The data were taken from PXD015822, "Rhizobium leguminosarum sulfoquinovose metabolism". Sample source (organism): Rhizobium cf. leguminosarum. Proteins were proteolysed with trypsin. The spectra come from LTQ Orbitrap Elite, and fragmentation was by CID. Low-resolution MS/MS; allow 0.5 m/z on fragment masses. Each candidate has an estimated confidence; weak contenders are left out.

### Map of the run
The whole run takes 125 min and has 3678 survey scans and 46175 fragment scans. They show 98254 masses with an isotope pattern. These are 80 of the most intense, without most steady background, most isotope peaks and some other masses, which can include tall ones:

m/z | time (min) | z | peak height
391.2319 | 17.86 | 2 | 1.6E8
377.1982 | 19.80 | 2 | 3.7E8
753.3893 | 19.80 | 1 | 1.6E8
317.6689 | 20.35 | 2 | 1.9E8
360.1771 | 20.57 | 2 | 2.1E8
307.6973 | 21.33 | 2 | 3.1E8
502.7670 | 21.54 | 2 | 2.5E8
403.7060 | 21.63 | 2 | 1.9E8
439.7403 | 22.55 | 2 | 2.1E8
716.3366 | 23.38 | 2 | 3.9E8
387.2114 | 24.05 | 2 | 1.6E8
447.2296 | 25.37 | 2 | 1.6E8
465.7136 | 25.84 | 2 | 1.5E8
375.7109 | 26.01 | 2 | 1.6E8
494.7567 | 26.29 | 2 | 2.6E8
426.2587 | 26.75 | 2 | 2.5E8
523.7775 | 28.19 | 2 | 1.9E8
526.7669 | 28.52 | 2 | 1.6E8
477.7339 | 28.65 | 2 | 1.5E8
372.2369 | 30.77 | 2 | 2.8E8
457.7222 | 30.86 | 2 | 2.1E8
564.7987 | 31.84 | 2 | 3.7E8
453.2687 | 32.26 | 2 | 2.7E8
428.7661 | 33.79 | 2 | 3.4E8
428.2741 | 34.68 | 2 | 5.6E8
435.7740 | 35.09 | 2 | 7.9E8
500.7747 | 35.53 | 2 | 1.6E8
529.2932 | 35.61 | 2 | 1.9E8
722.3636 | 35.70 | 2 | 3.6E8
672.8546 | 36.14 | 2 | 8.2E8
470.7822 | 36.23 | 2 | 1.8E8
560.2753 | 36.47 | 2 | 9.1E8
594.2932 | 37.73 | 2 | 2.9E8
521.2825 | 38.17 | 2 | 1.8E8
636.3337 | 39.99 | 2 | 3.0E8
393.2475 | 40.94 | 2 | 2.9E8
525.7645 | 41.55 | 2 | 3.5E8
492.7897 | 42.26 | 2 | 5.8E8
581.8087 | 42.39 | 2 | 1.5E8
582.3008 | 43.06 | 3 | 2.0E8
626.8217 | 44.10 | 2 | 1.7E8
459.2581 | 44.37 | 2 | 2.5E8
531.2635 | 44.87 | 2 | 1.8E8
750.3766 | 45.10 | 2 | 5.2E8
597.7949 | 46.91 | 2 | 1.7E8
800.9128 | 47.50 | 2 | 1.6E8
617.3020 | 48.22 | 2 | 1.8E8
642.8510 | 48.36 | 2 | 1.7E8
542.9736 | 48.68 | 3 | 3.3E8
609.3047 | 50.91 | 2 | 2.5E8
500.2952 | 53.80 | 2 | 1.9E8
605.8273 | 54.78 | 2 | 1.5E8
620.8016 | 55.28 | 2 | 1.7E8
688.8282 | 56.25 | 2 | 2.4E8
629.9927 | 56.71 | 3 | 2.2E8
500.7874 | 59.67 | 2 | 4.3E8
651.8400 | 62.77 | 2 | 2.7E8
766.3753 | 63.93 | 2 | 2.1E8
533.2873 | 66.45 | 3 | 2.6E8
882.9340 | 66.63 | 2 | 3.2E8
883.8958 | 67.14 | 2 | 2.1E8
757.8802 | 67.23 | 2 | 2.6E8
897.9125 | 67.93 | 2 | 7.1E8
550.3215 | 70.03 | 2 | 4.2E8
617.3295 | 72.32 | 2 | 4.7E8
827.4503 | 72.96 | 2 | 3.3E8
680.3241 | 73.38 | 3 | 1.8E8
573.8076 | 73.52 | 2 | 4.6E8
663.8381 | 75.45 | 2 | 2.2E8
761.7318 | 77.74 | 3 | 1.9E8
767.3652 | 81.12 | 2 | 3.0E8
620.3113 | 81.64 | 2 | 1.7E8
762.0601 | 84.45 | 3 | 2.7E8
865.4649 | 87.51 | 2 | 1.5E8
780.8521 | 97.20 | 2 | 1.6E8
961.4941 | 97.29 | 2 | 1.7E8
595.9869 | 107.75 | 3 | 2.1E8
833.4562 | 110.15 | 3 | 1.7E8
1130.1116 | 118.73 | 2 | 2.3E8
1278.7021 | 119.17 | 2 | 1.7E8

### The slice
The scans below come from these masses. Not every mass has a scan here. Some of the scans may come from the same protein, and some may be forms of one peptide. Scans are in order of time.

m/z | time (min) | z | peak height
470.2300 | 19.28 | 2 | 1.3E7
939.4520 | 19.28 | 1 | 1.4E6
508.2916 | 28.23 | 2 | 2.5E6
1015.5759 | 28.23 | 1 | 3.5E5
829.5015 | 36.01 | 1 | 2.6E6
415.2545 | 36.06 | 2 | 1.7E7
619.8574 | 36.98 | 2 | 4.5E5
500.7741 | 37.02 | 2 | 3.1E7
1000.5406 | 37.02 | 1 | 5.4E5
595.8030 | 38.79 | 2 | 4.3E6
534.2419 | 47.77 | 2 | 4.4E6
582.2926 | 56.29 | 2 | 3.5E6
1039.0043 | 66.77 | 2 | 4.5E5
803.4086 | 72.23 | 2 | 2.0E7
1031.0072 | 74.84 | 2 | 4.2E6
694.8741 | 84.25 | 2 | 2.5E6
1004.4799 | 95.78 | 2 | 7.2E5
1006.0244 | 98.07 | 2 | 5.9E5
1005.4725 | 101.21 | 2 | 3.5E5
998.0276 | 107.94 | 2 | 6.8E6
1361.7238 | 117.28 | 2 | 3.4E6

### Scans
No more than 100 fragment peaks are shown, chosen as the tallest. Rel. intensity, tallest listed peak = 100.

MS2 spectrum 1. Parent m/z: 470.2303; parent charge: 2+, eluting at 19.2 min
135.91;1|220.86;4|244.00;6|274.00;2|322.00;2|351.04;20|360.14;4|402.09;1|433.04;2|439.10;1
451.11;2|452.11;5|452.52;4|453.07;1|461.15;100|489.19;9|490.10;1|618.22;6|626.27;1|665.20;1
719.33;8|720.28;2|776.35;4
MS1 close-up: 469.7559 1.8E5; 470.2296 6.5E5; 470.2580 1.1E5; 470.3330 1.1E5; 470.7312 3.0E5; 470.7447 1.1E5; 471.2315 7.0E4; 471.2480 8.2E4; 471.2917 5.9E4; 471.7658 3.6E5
Fragment annotation: y3 +NIR at 402.09, y4 +S at 489.19, y5 +E at 618.22, y6 +T at 719.33, y6++ at 360.14, y7 +G at 776.35, b2 +YG at 220.86, b3 +T at 322.00, b4 +E at 451.11, y6-H2O++ at 351.04, b4-H2O at 433.04, prec-H2O++ at 461.15, y4 isotope at 490.10, y6 isotope at 720.28
Sequence: YGTESNIR
Reliability: secure
Source protein: Transcription termination/antitermination protein NusA (nusA, A0A1S9GWR1, Rhizobium laguerreae)

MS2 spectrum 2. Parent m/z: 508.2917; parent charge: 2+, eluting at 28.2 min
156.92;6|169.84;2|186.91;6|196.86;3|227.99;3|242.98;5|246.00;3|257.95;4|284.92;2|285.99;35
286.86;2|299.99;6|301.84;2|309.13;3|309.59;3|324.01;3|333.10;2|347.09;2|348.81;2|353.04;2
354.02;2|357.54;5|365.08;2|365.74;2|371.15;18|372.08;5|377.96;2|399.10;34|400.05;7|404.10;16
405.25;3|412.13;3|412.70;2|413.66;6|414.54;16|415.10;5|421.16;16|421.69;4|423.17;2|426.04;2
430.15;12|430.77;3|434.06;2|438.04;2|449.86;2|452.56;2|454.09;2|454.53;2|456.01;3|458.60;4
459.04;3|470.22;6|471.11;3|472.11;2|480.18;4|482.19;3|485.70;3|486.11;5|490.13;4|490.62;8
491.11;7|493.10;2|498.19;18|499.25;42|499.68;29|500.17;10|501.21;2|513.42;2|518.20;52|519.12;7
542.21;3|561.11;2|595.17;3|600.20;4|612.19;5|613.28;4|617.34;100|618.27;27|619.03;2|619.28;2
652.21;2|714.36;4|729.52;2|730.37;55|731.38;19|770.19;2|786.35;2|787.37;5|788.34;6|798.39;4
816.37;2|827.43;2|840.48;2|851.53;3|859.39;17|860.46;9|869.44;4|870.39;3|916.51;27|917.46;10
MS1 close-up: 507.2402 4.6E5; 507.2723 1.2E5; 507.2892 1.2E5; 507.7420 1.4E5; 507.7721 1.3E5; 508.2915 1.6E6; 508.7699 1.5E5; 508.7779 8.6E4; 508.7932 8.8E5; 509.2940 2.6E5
Fragment annotation: y2 +VK at 246.00, y4 +GT at 404.10, y5 +N at 518.20, y6 +V at 617.34, y7 +I at 730.37, y8 +E at 859.39, y8++ at 430.15, y9 +G at 916.51, b2 +VG at 156.92, b3 +E at 285.99, b4 +I at 399.10, b5 +V at 498.19, b6 +N at 612.19, b9 +GTV at 869.44, y6-NH3 at 600.20, y8-H2O++ at 421.16, b5-H2O at 480.18, b6-NH3 at 595.17, b7-NH3 at 652.21, a4 at 371.15, a5 at 470.22, prec-H2O++ at 499.25, b4 isotope at 400.05, y4 isotope at 405.25, y5 isotope at 519.12, y6 isotope at 618.27, y7 isotope at 731.38, y8 isotope at 860.46, y9 isotope at 917.46
Sequence: VGEIVNGTVK
Reliability: secure
Source protein: Transcription termination/antitermination protein NusA (nusA, A0A1S9GWR1, Rhizobium laguerreae)

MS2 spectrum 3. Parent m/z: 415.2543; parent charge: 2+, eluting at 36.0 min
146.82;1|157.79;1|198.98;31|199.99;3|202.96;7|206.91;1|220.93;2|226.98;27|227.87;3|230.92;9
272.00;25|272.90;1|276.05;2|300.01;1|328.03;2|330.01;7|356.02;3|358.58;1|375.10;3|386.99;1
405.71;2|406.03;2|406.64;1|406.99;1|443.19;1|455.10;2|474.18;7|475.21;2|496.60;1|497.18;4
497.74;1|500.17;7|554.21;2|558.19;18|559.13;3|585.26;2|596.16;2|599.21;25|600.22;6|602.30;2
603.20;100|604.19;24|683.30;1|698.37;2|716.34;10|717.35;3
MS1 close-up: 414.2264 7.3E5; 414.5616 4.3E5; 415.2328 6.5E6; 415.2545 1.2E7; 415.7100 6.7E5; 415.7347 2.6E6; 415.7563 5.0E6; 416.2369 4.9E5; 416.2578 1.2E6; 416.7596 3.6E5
Fragment annotation: y3 +VEK at 375.10, y4 +V at 474.18, y5 +E at 603.20, y6 +L at 716.34, b2 +LL at 226.98, b3 +E at 356.02, b4 +V at 455.10, y6-H2O at 698.37, a2 at 198.98, y4 isotope at 475.21, y5 isotope at 604.19, y6 isotope at 717.35
Sequence: LLEVVEK
Reliability: secure
Source protein: Transcription termination/antitermination protein NusA (nusA, A0A1S9GWR1, Rhizobium laguerreae)

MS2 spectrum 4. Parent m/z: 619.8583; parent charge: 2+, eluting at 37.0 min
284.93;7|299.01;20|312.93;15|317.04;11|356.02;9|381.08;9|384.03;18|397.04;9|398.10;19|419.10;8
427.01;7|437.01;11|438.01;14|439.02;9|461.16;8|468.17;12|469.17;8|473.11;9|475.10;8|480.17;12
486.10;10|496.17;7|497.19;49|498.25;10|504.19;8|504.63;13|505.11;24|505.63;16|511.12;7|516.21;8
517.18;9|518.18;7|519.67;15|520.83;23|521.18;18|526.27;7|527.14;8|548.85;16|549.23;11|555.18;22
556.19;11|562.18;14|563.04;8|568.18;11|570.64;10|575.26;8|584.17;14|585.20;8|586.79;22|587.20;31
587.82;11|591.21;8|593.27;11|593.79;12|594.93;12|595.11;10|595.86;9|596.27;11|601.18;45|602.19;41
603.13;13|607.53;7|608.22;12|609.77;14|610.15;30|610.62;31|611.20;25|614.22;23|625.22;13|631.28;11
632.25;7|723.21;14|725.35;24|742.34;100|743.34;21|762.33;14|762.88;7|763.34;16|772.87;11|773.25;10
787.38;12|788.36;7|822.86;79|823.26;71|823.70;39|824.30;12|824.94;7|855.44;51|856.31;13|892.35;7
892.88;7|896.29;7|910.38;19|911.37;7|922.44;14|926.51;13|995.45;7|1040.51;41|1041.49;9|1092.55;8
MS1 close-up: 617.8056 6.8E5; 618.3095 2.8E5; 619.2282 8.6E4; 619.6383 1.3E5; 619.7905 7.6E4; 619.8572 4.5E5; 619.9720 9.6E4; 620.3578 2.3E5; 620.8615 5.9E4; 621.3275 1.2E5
Fragment annotation: y3 +VAK at 317.04, y5 +AE at 517.18, y6 +P at 614.22, y7 +Q at 742.34, y8 +L at 855.44, y9 +A at 926.51, y10 +N at 1040.51, y10++ at 520.83, b4 at 384.03, b5 +L at 497.19, b6 +Q at 625.22, b9 +PAE at 922.44, b11 +VA at 1092.55, y6-H2O at 596.27, y7-NH3 at 725.35, b5-NH3 at 480.17, b6-NH3 at 608.22, prec-H2O++ at 610.62, b5 isotope at 498.25, y7 isotope at 743.34, y8 isotope at 856.31, y10 isotope at 1041.49
Sequence: VVNALQPAEVAK
Reliability: secure
Source protein: Transcription termination/antitermination protein NusA (nusA, A0A1S9GWR1, Rhizobium laguerreae)

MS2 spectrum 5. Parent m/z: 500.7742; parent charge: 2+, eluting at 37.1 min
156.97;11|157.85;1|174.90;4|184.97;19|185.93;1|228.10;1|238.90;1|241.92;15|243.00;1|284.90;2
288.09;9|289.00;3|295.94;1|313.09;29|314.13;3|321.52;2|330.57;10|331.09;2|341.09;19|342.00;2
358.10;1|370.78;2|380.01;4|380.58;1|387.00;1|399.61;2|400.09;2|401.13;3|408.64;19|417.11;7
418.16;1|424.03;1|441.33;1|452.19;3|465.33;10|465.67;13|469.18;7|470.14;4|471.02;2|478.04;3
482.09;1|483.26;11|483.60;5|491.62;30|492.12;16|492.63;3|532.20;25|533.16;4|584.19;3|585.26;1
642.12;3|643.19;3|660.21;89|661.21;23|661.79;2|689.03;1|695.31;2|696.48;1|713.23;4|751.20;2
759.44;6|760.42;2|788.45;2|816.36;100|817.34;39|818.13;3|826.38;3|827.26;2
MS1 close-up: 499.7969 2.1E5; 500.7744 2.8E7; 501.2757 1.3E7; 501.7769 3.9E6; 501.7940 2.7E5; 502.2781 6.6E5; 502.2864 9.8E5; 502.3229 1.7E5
Fragment annotation: y1 +R at 174.90, y2 +L at 288.09, y3 +E at 417.11, y4 +D at 532.20, y5 +Q at 660.21, y5++ at 330.57, y6 +V at 759.44, y7 +G at 816.36, y7++ at 408.64, y8++ +L at 465.67, b2 +AL at 184.97, b3 +G at 241.92, b4 +V at 341.09, b5 +Q at 469.18, b6 +D at 584.19, b7 +E at 713.23, b8 +L at 826.38, y5-H2O at 642.12, b5-NH3 at 452.19, a4 at 313.09, y1-H2O or a2 at 156.97, prec-H2O++ at 491.62, y3 isotope at 418.16, y4 isotope at 533.16, b6 isotope at 585.26, y5 isotope at 661.21, y6 isotope at 760.42, y7 isotope at 817.34, b8 isotope at 827.26
Sequence: ALGVQDELR
Reliability: secure
Source protein: Transcription termination/antitermination protein NusA (nusA, A0A1S9GWR1, Rhizobium laguerreae)

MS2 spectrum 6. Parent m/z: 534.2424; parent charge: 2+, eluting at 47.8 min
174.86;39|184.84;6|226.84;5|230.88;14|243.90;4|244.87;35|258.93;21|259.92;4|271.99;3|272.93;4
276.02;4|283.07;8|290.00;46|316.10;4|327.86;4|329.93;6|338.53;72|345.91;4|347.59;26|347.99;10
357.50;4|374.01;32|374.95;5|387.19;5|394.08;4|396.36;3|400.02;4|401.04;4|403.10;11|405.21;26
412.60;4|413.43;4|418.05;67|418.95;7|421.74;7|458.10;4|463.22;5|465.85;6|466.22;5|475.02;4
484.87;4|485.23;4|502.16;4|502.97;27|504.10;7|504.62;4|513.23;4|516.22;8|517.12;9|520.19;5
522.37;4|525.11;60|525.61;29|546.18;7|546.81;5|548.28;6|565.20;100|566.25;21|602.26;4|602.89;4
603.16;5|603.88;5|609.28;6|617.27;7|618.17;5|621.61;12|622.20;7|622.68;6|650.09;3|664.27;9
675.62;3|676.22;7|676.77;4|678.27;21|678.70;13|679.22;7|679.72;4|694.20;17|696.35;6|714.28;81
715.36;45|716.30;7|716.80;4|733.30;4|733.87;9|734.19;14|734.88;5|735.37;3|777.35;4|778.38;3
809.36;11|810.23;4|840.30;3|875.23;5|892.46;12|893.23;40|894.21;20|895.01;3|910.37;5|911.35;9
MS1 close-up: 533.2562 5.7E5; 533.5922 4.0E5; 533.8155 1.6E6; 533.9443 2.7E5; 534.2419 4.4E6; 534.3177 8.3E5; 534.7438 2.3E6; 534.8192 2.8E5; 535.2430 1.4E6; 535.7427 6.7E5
Fragment annotation: y1 +R at 174.86, y2 +D at 290.00, y3 +K at 418.05, y4 +F at 565.20, y4++ at 283.07, y5 +E at 694.20, y5++ at 347.59, y6 +D at 809.36, y6++ at 405.21, b2 +(-17.03)-QF at 258.93, b3 +D at 374.01, b4 +E at 502.97, b5 +F at 650.09, b7 +KD at 893.23, y2-H2O at 271.99, y5-H2O at 676.22, b7-H2O at 875.23, a2 at 230.88, a3 at 345.91, prec-H2O++ at 525.11, b3 isotope at 374.95, y3 isotope at 418.95, b4 isotope at 504.10, y4 isotope at 566.25, y6 isotope at 810.23, b7 isotope at 894.21
Sequence: (-17.03)-QFDEFKDR
Reliability: secure
Source protein: Transcription termination/antitermination protein NusA (nusA, A0A1S9GWR1, Rhizobium laguerreae)

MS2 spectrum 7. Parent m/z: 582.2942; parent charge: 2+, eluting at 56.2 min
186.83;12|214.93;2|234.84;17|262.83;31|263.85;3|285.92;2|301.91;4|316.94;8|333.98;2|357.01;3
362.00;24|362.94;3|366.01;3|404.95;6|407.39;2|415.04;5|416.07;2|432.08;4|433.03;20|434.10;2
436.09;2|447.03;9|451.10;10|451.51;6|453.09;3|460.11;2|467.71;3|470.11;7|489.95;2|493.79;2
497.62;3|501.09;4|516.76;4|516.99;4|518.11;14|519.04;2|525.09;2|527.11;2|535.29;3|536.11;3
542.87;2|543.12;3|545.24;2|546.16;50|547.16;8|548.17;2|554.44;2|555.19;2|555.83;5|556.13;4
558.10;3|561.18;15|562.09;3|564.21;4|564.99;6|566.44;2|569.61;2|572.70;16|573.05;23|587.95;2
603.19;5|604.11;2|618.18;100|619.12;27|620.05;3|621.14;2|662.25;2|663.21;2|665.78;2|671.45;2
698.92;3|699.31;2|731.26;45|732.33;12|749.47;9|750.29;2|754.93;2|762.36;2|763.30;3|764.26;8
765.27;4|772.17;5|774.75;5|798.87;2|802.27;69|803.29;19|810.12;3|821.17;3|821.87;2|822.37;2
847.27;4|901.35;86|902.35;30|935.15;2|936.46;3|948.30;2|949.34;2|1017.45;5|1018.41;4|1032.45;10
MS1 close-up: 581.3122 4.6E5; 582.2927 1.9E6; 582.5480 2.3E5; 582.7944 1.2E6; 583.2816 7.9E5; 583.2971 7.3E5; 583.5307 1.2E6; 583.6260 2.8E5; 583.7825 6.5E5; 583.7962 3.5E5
Fragment annotation: y4 at 432.08, y5 +E at 561.18, y6 +G at 618.18, y7 +L at 731.26, y8 +A at 802.27, y9 +V at 901.35, y9++ at 451.10, y10 +M at 1032.45, b2 +MM at 262.83, b3 +V at 362.00, b4 +A at 433.03, b5 +L at 546.16, b6 +G at 603.19, b8 +ED at 847.27, b10 +GI at 1017.45, y5-H2O at 543.12, a2 at 234.84, a3 at 333.98, a5 at 518.11, prec-H2O++ at 573.05, b3 isotope at 362.94, b4 isotope at 434.10, b5 isotope at 547.16, y5 isotope at 562.09, b6 isotope at 604.11, y6 isotope at 619.12, y7 isotope at 732.33, y8 isotope at 803.29, y9 isotope at 902.35
Sequence: MMVALGEDGIK
Reliability: secure
Source protein: Transcription termination/antitermination protein NusA (nusA, A0A1S9GWR1, Rhizobium laguerreae)

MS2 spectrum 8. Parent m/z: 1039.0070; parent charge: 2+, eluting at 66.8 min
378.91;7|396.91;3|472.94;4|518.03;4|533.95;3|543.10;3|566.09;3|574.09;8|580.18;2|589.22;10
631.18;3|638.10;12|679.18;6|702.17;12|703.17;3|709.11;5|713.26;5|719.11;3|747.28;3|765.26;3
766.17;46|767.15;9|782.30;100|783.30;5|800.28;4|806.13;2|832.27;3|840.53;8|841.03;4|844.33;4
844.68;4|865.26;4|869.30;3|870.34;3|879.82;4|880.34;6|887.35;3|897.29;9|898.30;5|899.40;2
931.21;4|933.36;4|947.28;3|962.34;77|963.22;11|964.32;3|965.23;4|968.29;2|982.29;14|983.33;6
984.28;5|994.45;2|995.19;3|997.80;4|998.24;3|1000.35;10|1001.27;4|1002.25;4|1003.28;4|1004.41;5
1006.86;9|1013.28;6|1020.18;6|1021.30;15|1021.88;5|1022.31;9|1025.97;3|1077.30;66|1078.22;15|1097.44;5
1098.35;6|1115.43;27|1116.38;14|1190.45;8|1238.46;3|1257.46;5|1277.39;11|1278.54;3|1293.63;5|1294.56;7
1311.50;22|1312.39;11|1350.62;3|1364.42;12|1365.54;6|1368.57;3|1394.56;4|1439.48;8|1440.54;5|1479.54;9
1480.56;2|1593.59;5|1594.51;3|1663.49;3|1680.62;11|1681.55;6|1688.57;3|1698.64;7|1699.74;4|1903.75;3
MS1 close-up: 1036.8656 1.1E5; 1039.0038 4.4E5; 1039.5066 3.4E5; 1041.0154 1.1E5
Fragment annotation: y3 +GM(+15.99)R at 378.91, y5 +C(+57.02)V at 638.10, y6 +A at 709.11, y7 +G at 766.17, y8 +V at 865.26, y9 +P at 962.34, y10 +D at 1077.30, y11 +I at 1190.45, y12 +S at 1277.39, y13 +S at 1364.42, y14 +D at 1479.54, y15 +N at 1593.59, y17++ +IS at 897.29, b7 at 713.26, b8 +S at 800.28, b9 +S at 887.35, b10 +I at 1000.35, b11 +D at 1115.43, b13 +PV at 1311.50, b14 +G at 1368.57, b15 +A at 1439.48, b17 +C(+57.02)V at 1698.64, y16-NH3 at 1663.49, b6-H2O at 580.18, b8-H2O at 782.30, b9-H2O at 869.30, b9-NH3 at 870.34, b11-H2O at 1097.44, b11-NH3 at 1098.35, b13-NH3 at 1294.56, b14-H2O at 1350.62, y19++ or b10-H2O at 982.29, y16 or b17-H2O at 1680.62, y7 isotope at 767.15, y9 isotope at 963.22, b10 isotope at 1001.27, y10 isotope at 1078.22, b11 isotope at 1116.38, y12 isotope at 1278.54, b13 isotope at 1312.39, y13 isotope at 1365.54, b15 isotope at 1440.54, y14 isotope at 1480.56, y15 isotope at 1594.51, b17 isotope at 1699.74
Sequence: IAVISNDSSIDPVGAC(+57.02)VGM(+15.99)R
Reliability: secure
Source protein: Transcription termination/antitermination protein NusA (nusA, A0A1S9GWR1, Rhizobium laguerreae)

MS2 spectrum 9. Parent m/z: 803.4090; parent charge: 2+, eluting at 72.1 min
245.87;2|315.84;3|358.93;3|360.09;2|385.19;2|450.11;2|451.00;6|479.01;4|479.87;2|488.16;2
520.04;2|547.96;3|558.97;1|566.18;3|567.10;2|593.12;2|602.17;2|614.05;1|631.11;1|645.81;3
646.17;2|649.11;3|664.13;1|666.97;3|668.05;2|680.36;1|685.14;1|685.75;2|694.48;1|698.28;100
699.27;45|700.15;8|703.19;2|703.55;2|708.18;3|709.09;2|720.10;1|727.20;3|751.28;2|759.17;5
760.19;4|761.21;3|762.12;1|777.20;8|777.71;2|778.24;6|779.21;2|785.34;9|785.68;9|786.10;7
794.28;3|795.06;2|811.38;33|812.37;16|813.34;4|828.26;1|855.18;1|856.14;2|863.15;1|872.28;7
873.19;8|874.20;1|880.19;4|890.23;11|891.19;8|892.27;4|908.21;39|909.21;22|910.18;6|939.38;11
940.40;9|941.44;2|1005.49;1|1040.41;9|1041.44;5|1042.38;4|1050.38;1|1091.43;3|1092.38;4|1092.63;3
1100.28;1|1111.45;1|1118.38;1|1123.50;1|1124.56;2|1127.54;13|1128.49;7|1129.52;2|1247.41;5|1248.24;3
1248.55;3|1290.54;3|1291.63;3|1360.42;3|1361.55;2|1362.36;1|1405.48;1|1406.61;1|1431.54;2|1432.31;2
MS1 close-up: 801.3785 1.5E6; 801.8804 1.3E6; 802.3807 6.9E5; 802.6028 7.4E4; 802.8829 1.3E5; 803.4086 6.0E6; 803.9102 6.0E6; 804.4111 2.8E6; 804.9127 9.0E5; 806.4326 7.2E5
Fragment annotation: y4 at 488.16, y6 +PL at 698.28, y7 +I at 811.38, y8 +Q at 939.38, y9 +T at 1040.41, y10 +S at 1127.54, y11 +Y at 1290.54, y11++ at 645.81, b3 +AED at 315.84, b4 +Y at 479.01, b5 +S at 566.18, b6 +T at 666.97, b8 +QI at 908.21, b11 +PLE at 1247.41, b12 +L at 1360.42, b13 +A at 1431.54, b6-H2O at 649.11, b7-H2O at 777.20, b8-H2O at 890.23, a4 at 451.00, y6 isotope at 699.27, y7 isotope at 812.37, b8 isotope at 909.21, y9 isotope at 1041.44, y10 isotope at 1128.49, b11 isotope at 1248.24, b12 isotope at 1361.55
Sequence: AEDYSTQIPLELAR
Reliability: secure
Source protein: Transcription termination/antitermination protein NusA (nusA, A0A1S9GWR1, Rhizobium laguerreae)

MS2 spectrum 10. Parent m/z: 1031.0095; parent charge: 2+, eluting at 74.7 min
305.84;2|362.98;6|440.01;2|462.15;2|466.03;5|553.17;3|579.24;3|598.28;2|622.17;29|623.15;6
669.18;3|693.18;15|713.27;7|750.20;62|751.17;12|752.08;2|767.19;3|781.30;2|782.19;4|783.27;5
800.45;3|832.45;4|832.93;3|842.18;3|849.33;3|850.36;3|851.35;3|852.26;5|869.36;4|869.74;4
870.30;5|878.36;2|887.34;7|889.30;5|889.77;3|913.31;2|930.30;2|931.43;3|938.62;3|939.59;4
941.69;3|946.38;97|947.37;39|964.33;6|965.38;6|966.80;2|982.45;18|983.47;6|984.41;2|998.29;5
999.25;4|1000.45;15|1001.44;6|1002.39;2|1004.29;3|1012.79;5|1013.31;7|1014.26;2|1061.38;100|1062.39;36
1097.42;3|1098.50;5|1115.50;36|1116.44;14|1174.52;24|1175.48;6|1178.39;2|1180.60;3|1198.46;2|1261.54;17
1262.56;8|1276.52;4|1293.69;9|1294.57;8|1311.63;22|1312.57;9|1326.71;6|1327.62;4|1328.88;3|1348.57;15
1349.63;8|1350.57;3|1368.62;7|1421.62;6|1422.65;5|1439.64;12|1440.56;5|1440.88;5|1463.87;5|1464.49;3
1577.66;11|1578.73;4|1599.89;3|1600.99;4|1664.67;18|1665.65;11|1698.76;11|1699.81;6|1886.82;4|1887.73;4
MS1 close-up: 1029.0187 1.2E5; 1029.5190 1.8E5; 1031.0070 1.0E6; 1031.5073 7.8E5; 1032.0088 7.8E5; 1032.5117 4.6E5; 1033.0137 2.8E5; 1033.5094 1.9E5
Relative to scan 8, the neutral mass is about 16.00 Da lighter. Shared peaks include scan 8's b8, b9, b10, b11, b13, b14, b15 and b17. Shifted by that mass: that scan's y3 to 362.98, y5 to 622.17, y6 to 693.18, y7 to 750.20, y8 to 849.33.
Fragment annotation: y3 +GMR at 362.98, y4 +V at 462.15, y5 +C(+57.02) at 622.17, y6 +A at 693.18, y7 +G at 750.20, y8 +V at 849.33, y9 +P at 946.38, y10 +D at 1061.38, y11 +I at 1174.52, y12 +S at 1261.54, y13 +S at 1348.57, y15 +ND at 1577.66, y16 +S at 1664.67, y16++ at 832.93, y17++ +I at 889.30, b6 at 598.28, b7 +D at 713.27, b8 +S at 800.45, b9 +S at 887.34, b10 +I at 1000.45, b11 +D at 1115.50, b13 +PV at 1311.63, b14 +G at 1368.62, b15 +A at 1439.64, b17 +C(+57.02)V at 1698.76, b19 +GM at 1886.82, b8-NH3 at 783.27, b9-H2O at 869.36, b9-NH3 at 870.30, b10-H2O at 982.45, b11-H2O at 1097.42, b11-NH3 at 1098.50, b13-H2O at 1293.69, b15-H2O at 1421.62, y5 isotope at 623.15, y7 isotope at 751.17, y9 isotope at 947.37, b10 isotope at 1001.44, y10 isotope at 1062.39, b11 isotope at 1116.44, y11 isotope at 1175.48, y12 isotope at 1262.56, b13 isotope at 1312.57, y13 isotope at 1349.63, b15 isotope at 1440.56, y15 isotope at 1578.73, y16 isotope at 1665.65, b17 isotope at 1699.81, b19 isotope at 1887.73
Sequence: IAVISNDSSIDPVGAC(+57.02)VGMR
Reliability: secure
Source protein: Transcription termination/antitermination protein NusA (nusA, A0A1S9GWR1, Rhizobium laguerreae)

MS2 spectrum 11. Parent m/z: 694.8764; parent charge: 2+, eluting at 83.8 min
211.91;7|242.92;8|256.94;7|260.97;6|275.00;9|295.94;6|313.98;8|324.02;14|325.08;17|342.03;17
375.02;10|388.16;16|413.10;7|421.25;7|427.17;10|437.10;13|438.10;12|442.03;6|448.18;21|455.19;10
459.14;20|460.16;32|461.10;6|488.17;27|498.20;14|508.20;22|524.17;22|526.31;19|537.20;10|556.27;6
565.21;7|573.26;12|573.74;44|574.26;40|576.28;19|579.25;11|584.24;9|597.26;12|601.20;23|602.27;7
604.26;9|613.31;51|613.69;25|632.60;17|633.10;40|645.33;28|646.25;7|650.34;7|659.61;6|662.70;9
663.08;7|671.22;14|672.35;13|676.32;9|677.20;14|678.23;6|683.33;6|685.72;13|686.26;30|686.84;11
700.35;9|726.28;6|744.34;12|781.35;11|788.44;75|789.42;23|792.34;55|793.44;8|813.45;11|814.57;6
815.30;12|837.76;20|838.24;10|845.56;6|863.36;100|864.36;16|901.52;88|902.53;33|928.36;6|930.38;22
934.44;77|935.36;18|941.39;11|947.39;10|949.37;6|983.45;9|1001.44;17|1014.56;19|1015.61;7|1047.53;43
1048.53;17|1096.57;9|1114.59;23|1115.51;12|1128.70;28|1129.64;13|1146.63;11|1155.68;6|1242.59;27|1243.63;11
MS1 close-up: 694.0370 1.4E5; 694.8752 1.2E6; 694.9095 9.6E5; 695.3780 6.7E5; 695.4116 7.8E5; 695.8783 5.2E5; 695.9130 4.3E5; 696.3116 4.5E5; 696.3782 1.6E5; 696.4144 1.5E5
Fragment annotation: y2 +QK at 275.00, y3 +I at 388.16, y5 +DA at 574.26, y6 +A at 645.33, y7 +M(+15.99) at 792.34, y8 +A at 863.36, y9 +A at 934.44, y10 +L at 1047.53, y11 +V at 1146.63, y11++ at 573.74, b3 +EIV at 342.03, b4 +L at 455.19, b5 +A at 526.31, b6 +A at 597.26, b7 +M(+15.99) at 744.34, b8 +A at 815.30, b9 +D at 930.38, b10 +A at 1001.44, b11 +I at 1114.59, b12 +Q at 1242.59, y5-H2O at 556.27, b5-H2O at 508.20, b6-H2O at 579.25, b7-H2O at 726.28, b10-H2O at 983.45, b11-H2O at 1096.57, a4 at 427.17, a5 at 498.20, prec-H2O++ at 685.72, y6 isotope at 646.25, y7 isotope at 793.44, y8 isotope at 864.36, y9 isotope at 935.36, y10 isotope at 1048.53, b11 isotope at 1115.51, b12 isotope at 1243.63
Sequence: EIVLAAM(+15.99)ADAIQK
Reliability: secure
Source protein: Transcription termination/antitermination protein NusA (nusA, A0A1S9GWR1, Rhizobium laguerreae)

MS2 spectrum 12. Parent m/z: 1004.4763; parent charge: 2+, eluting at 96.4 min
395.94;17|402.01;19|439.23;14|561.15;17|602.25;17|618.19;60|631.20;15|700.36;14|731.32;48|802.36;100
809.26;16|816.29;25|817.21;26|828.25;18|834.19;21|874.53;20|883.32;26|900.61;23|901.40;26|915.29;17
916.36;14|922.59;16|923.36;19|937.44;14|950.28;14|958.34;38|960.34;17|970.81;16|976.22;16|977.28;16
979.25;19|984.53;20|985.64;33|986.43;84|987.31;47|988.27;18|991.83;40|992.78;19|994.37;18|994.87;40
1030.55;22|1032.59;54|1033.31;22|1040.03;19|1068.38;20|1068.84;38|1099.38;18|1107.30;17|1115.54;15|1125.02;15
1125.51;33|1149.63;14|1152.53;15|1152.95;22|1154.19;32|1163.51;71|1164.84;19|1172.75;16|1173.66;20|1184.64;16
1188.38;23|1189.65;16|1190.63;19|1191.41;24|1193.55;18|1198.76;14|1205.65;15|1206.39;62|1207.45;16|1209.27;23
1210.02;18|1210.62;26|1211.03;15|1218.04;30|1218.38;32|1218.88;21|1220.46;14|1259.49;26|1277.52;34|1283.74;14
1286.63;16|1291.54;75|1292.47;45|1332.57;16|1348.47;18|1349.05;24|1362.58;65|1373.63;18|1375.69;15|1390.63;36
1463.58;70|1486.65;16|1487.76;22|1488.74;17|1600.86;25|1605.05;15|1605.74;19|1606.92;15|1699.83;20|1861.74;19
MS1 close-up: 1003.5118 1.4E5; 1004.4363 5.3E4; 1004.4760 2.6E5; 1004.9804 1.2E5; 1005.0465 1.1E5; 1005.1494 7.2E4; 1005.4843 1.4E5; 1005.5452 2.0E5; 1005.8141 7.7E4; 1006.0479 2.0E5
Relative to scan 7, this peptide measures about 844.36 Da heavier. Shared peaks include scan 7's y5, y6, y7, y8, y9 and y10. Shifted by that mass: scan 7's b2 to 1107.30 (b10 here), b3 to 1206.39 (b11 here), b4 to 1277.52 (b12 here), b5 to 1390.63 (b13 here), b10 to 1861.74 (b18 here).
Fragment annotation: y5 at 561.15, y6 +G at 618.19, y7 +L at 731.32, y8 +A at 802.36, y9 +V at 901.40, y10 +M at 1032.59, y11 +M at 1163.51, y12 +Q at 1291.54, y13 +A at 1362.58, y14 +T at 1463.58, b9 at 976.22, b10 +M at 1107.30, b11 +V at 1206.39, b12 +A at 1277.52, b13 +L at 1390.63, b18 at 1861.74, b8-NH3 at 828.25, b9-H2O at 958.34, b11-H2O at 1188.38, b12-H2O at 1259.49, b13-NH3 at 1373.63, y17++ or y9-H2O at 883.32, b11 isotope at 1207.45, y12 isotope at 1292.47
Sequence: EINGMTAQMMVALGEDGIK
Reliability: secure
Source protein: Transcription termination/antitermination protein NusA (nusA, A0A1S9GWR1, Rhizobium laguerreae)

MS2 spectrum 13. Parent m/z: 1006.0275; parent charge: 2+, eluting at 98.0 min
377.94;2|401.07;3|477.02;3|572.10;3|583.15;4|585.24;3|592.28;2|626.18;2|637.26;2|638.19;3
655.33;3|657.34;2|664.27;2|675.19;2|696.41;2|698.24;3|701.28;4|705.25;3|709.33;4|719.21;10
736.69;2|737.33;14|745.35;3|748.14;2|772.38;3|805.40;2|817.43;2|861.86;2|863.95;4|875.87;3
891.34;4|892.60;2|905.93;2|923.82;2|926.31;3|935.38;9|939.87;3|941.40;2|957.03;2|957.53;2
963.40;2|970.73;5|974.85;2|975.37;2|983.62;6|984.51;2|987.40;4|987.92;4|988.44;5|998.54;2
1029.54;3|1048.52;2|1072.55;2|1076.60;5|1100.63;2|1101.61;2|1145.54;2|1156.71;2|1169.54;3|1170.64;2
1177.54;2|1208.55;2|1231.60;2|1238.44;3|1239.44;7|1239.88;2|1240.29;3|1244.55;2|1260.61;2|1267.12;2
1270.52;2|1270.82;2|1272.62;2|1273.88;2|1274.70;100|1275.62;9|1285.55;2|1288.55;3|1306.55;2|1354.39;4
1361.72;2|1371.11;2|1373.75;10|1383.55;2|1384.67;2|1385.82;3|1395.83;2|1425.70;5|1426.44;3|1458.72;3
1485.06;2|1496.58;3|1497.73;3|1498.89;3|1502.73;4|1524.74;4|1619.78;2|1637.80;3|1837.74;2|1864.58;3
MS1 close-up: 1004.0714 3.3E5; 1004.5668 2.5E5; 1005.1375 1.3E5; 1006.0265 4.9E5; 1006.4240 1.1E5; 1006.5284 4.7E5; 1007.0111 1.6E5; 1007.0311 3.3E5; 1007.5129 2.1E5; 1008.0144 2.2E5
Fragment annotation: y6 at 657.34, y7 +D at 772.38, y8 +Y at 935.38, y10 +EI at 1177.54, y11 +P at 1274.70, y12 +V at 1373.75, y13 +E at 1502.73, b5 at 638.19, b6 +V at 737.33, b8 +PE at 963.40, b9 +I at 1076.60, b10 +Y at 1239.44, b13 +DGI at 1524.74, b14 +I at 1637.80, b6-H2O at 719.21, b14-H2O at 1619.78, a6 at 709.33, y11 isotope at 1275.62
Sequence: LFTM(+15.99)EVPEIYDGIIQVK
Reliability: secure
Source protein: Transcription termination/antitermination protein NusA (nusA, A0A1S9GWR1, Rhizobium laguerreae)

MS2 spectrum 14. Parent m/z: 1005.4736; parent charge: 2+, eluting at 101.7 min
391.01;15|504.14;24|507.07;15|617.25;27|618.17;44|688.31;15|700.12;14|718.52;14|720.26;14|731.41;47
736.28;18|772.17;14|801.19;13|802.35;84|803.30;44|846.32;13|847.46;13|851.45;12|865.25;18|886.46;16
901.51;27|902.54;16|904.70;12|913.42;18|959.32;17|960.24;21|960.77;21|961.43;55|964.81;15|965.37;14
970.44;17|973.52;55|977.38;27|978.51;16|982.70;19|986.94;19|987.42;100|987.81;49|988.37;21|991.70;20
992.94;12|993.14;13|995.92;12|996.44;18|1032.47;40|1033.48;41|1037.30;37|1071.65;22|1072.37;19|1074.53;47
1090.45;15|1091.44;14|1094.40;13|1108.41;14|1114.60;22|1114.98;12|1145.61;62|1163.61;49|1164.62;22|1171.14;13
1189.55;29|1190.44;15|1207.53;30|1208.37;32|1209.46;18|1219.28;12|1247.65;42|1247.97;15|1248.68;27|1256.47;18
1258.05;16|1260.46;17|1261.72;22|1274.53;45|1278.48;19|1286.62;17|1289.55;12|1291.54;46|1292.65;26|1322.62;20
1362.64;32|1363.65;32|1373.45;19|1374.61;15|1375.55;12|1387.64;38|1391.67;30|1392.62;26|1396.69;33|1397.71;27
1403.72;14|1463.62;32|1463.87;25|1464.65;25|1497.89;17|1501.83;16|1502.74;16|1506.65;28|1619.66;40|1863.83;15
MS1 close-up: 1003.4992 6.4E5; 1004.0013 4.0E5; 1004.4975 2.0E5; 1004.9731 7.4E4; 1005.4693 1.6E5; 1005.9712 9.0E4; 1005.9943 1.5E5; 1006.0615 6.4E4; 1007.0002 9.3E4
Fragment annotation: y6 at 618.17, y7 +L at 731.41, y8 +A at 802.35, y9 +V at 901.51, y10 +M at 1032.47, y11 +M at 1163.61, y12 +Q at 1291.54, y13 +A at 1362.64, y14 +T at 1463.62, b8 at 846.32, b9 +M at 977.38, b10 +M at 1108.41, b11 +V at 1207.53, b12 +A at 1278.48, b13 +L at 1391.67, y12-NH3 at 1274.53, b9-H2O at 959.32, b9-NH3 at 960.24, b10-H2O at 1090.45, b12-H2O at 1260.46, prec-H2O++ at 995.92, y8 isotope at 803.30, y9 isotope at 902.54, b9 isotope at 978.51, y11 isotope at 1164.62, y12 isotope at 1292.65, b13 isotope at 1392.62
Sequence: EIN(+0.98)GMTAQMMVALGEDGIK at M+1
Reliability: probable
Source protein: Transcription termination/antitermination protein NusA (nusA, A0A1S9GWR1, Rhizobium laguerreae)

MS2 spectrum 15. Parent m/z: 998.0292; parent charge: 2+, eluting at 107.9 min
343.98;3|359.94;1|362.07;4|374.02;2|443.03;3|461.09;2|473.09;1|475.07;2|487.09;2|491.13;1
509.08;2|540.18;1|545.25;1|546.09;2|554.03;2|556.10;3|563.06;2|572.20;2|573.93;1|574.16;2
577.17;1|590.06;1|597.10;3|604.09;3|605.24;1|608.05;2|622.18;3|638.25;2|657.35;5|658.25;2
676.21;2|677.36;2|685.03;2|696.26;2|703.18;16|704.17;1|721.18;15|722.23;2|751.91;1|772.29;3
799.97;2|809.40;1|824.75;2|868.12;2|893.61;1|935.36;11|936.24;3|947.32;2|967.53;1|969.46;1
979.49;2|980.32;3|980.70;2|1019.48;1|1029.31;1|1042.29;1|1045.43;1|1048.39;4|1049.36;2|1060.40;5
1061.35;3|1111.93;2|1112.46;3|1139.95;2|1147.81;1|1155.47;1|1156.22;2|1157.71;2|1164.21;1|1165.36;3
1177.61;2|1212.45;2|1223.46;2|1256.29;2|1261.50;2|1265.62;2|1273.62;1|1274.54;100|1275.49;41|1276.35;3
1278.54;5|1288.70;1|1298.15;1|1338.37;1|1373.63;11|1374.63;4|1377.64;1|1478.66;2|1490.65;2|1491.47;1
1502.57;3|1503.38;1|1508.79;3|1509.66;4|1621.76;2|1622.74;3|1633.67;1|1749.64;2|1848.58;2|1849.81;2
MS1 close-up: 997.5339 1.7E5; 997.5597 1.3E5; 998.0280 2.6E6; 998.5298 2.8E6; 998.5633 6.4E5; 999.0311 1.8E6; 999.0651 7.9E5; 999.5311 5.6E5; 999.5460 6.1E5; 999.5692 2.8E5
Compared with scan 13, this peptide measures about 16.00 Da lighter. Shared peaks include that scan's y6, y7, y8, y10, y11, y12 and y13. Moved by the same mass: scan 13's b5 to 622.18, b6 to 721.18, b9 to 1060.40, b13 to 1508.79.
Fragment annotation: y3 +QVK at 374.02, y4 +I at 487.09, y6 +GI at 657.35, y7 +D at 772.29, y8 +Y at 935.36, y9 +I at 1048.39, y10 +E at 1177.61, y11 +P at 1274.54, y12 +V at 1373.63, y13 +E at 1502.57, b3 +LFT at 362.07, b5 +ME at 622.18, b6 +V at 721.18, b9 +PEI at 1060.40, b13 at 1508.79, b15 +IQ at 1749.64, b3-H2O at 343.98, b5-H2O at 604.09, b6-H2O at 703.18, b5-H2O isotope at 605.24, y6 isotope at 658.25, b6-H2O isotope at 704.17, b6 isotope at 722.23, y8 isotope at 936.24, y9 isotope at 1049.36, b9 isotope at 1061.35, y11 isotope at 1275.49, y12 isotope at 1374.63, y13 isotope at 1503.38
Sequence: LFTMEVPEIYDGIIQVK
Reliability: secure
Source protein: Transcription termination/antitermination protein NusA (nusA, A0A1S9GWR1, Rhizobium laguerreae)

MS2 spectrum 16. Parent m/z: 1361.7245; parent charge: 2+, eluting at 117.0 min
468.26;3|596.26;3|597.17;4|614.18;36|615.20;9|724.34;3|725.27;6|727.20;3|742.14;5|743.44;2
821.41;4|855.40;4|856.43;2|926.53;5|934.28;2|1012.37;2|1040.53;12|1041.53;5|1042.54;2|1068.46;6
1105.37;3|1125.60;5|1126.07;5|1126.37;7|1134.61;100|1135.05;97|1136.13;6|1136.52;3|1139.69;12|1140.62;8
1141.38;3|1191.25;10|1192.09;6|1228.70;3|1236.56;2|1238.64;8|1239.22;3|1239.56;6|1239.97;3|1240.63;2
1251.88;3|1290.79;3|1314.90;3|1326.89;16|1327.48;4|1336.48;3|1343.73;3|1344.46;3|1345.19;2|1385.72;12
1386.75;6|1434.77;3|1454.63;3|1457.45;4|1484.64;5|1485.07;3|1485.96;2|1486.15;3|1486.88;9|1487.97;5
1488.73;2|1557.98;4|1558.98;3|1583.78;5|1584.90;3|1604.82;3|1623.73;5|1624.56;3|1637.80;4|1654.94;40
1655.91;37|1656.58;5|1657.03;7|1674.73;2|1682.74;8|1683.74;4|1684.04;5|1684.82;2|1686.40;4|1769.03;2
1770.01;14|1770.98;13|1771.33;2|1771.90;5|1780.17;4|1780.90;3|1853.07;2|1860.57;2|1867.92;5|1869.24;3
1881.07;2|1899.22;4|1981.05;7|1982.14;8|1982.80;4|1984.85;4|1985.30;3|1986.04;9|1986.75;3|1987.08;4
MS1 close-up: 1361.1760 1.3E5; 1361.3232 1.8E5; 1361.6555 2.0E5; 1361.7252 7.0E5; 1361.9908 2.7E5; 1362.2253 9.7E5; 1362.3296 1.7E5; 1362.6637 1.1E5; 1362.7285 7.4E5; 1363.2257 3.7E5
Relative to scan 4, the neutral mass is about 1483.73 Da heavier. Shared peaks include that scan's y6, y8, y9 and y10. Shifted by that mass: that scan's b4 to 1867.92 (b17 here), b5 to 1981.05 (b18 here).
Fragment annotation: y6 at 614.18, y8 +LQ at 855.40, y9 +A at 926.53, y10 +N at 1040.53, y11 +V at 1139.69, y12 +V at 1238.64, y13 +F at 1385.72, y14 +T at 1486.88, y15 +A at 1557.98, y16 +P at 1654.94, y17 +D at 1770.01, y21++ at 1134.61, y22++ +I at 1191.25, b9 at 1068.46, b11 +PA at 1236.56, b13 +TF at 1484.64, b14 +V at 1583.78, b15 +V at 1682.74, b17 +NA at 1867.92, b18 +L at 1981.05, y6-H2O at 596.26, y7-H2O at 724.34, y16-NH3 at 1637.80, y6 isotope at 615.20, y8 isotope at 856.43, y10 isotope at 1041.53, y11 isotope at 1140.62, y13 isotope at 1386.75, y14 isotope at 1487.97, y15 isotope at 1558.98, b14 isotope at 1584.90, y16 isotope at 1655.91, b15 isotope at 1683.74, y17 isotope at 1770.98, b18 isotope at 1982.14
Sequence: IDIIPWSQDPATFVVNALQPAEVAK
Reliability: secure
Source protein: Transcription termination/antitermination protein NusA (nusA, A0A1S9GWR1, Rhizobium laguerreae)

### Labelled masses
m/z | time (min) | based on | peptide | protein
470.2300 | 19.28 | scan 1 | YGTESNIR | nusA
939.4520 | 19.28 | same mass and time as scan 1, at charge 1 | YGTESNIR | nusA
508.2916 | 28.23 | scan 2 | VGEIVNGTVK | nusA
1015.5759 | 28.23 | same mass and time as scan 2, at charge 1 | VGEIVNGTVK | nusA
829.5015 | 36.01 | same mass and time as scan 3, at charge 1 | LLEVVEK | nusA
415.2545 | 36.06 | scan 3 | LLEVVEK | nusA
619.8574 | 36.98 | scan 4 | VVNALQPAEVAK | nusA
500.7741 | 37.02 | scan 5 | ALGVQDELR | nusA
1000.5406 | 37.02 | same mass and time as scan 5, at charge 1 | ALGVQDELR | nusA
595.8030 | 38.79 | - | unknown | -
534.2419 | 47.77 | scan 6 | (-17.03)-QFDEFKDR | nusA
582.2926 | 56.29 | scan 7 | MMVALGEDGIK | nusA
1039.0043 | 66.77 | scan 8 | IAVISNDSSIDPVGAC(+57.02)VGM(+15.99)R | nusA
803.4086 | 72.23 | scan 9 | AEDYSTQIPLELAR | nusA
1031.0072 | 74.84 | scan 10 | IAVISNDSSIDPVGAC(+57.02)VGMR | nusA
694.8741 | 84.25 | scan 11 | EIVLAAM(+15.99)ADAIQK | nusA
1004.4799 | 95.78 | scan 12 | EINGMTAQMMVALGEDGIK | nusA
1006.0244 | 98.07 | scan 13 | LFTM(+15.99)EVPEIYDGIIQVK | nusA
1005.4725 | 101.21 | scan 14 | EIN(+0.98)GMTAQMMVALGEDGIK at M+1 | nusA
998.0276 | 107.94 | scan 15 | LFTMEVPEIYDGIIQVK | nusA
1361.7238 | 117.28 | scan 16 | IDIIPWSQDPATFVVNALQPAEVAK | nusA

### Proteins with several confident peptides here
- Scans 1, 2, 3, 4, 5, 6, 7, 8, 9, 10, 11, 12, 13, 14, 15 and 16: 13 peptides of Transcription termination/antitermination protein NusA (nusA, A0A1S9GWR1, Rhizobium laguerreae). These scans cover residues 26-38, 44-51, 66-86, 131-148, 212-228, 240-259, 275-299 and 431-458 of its 533 residues.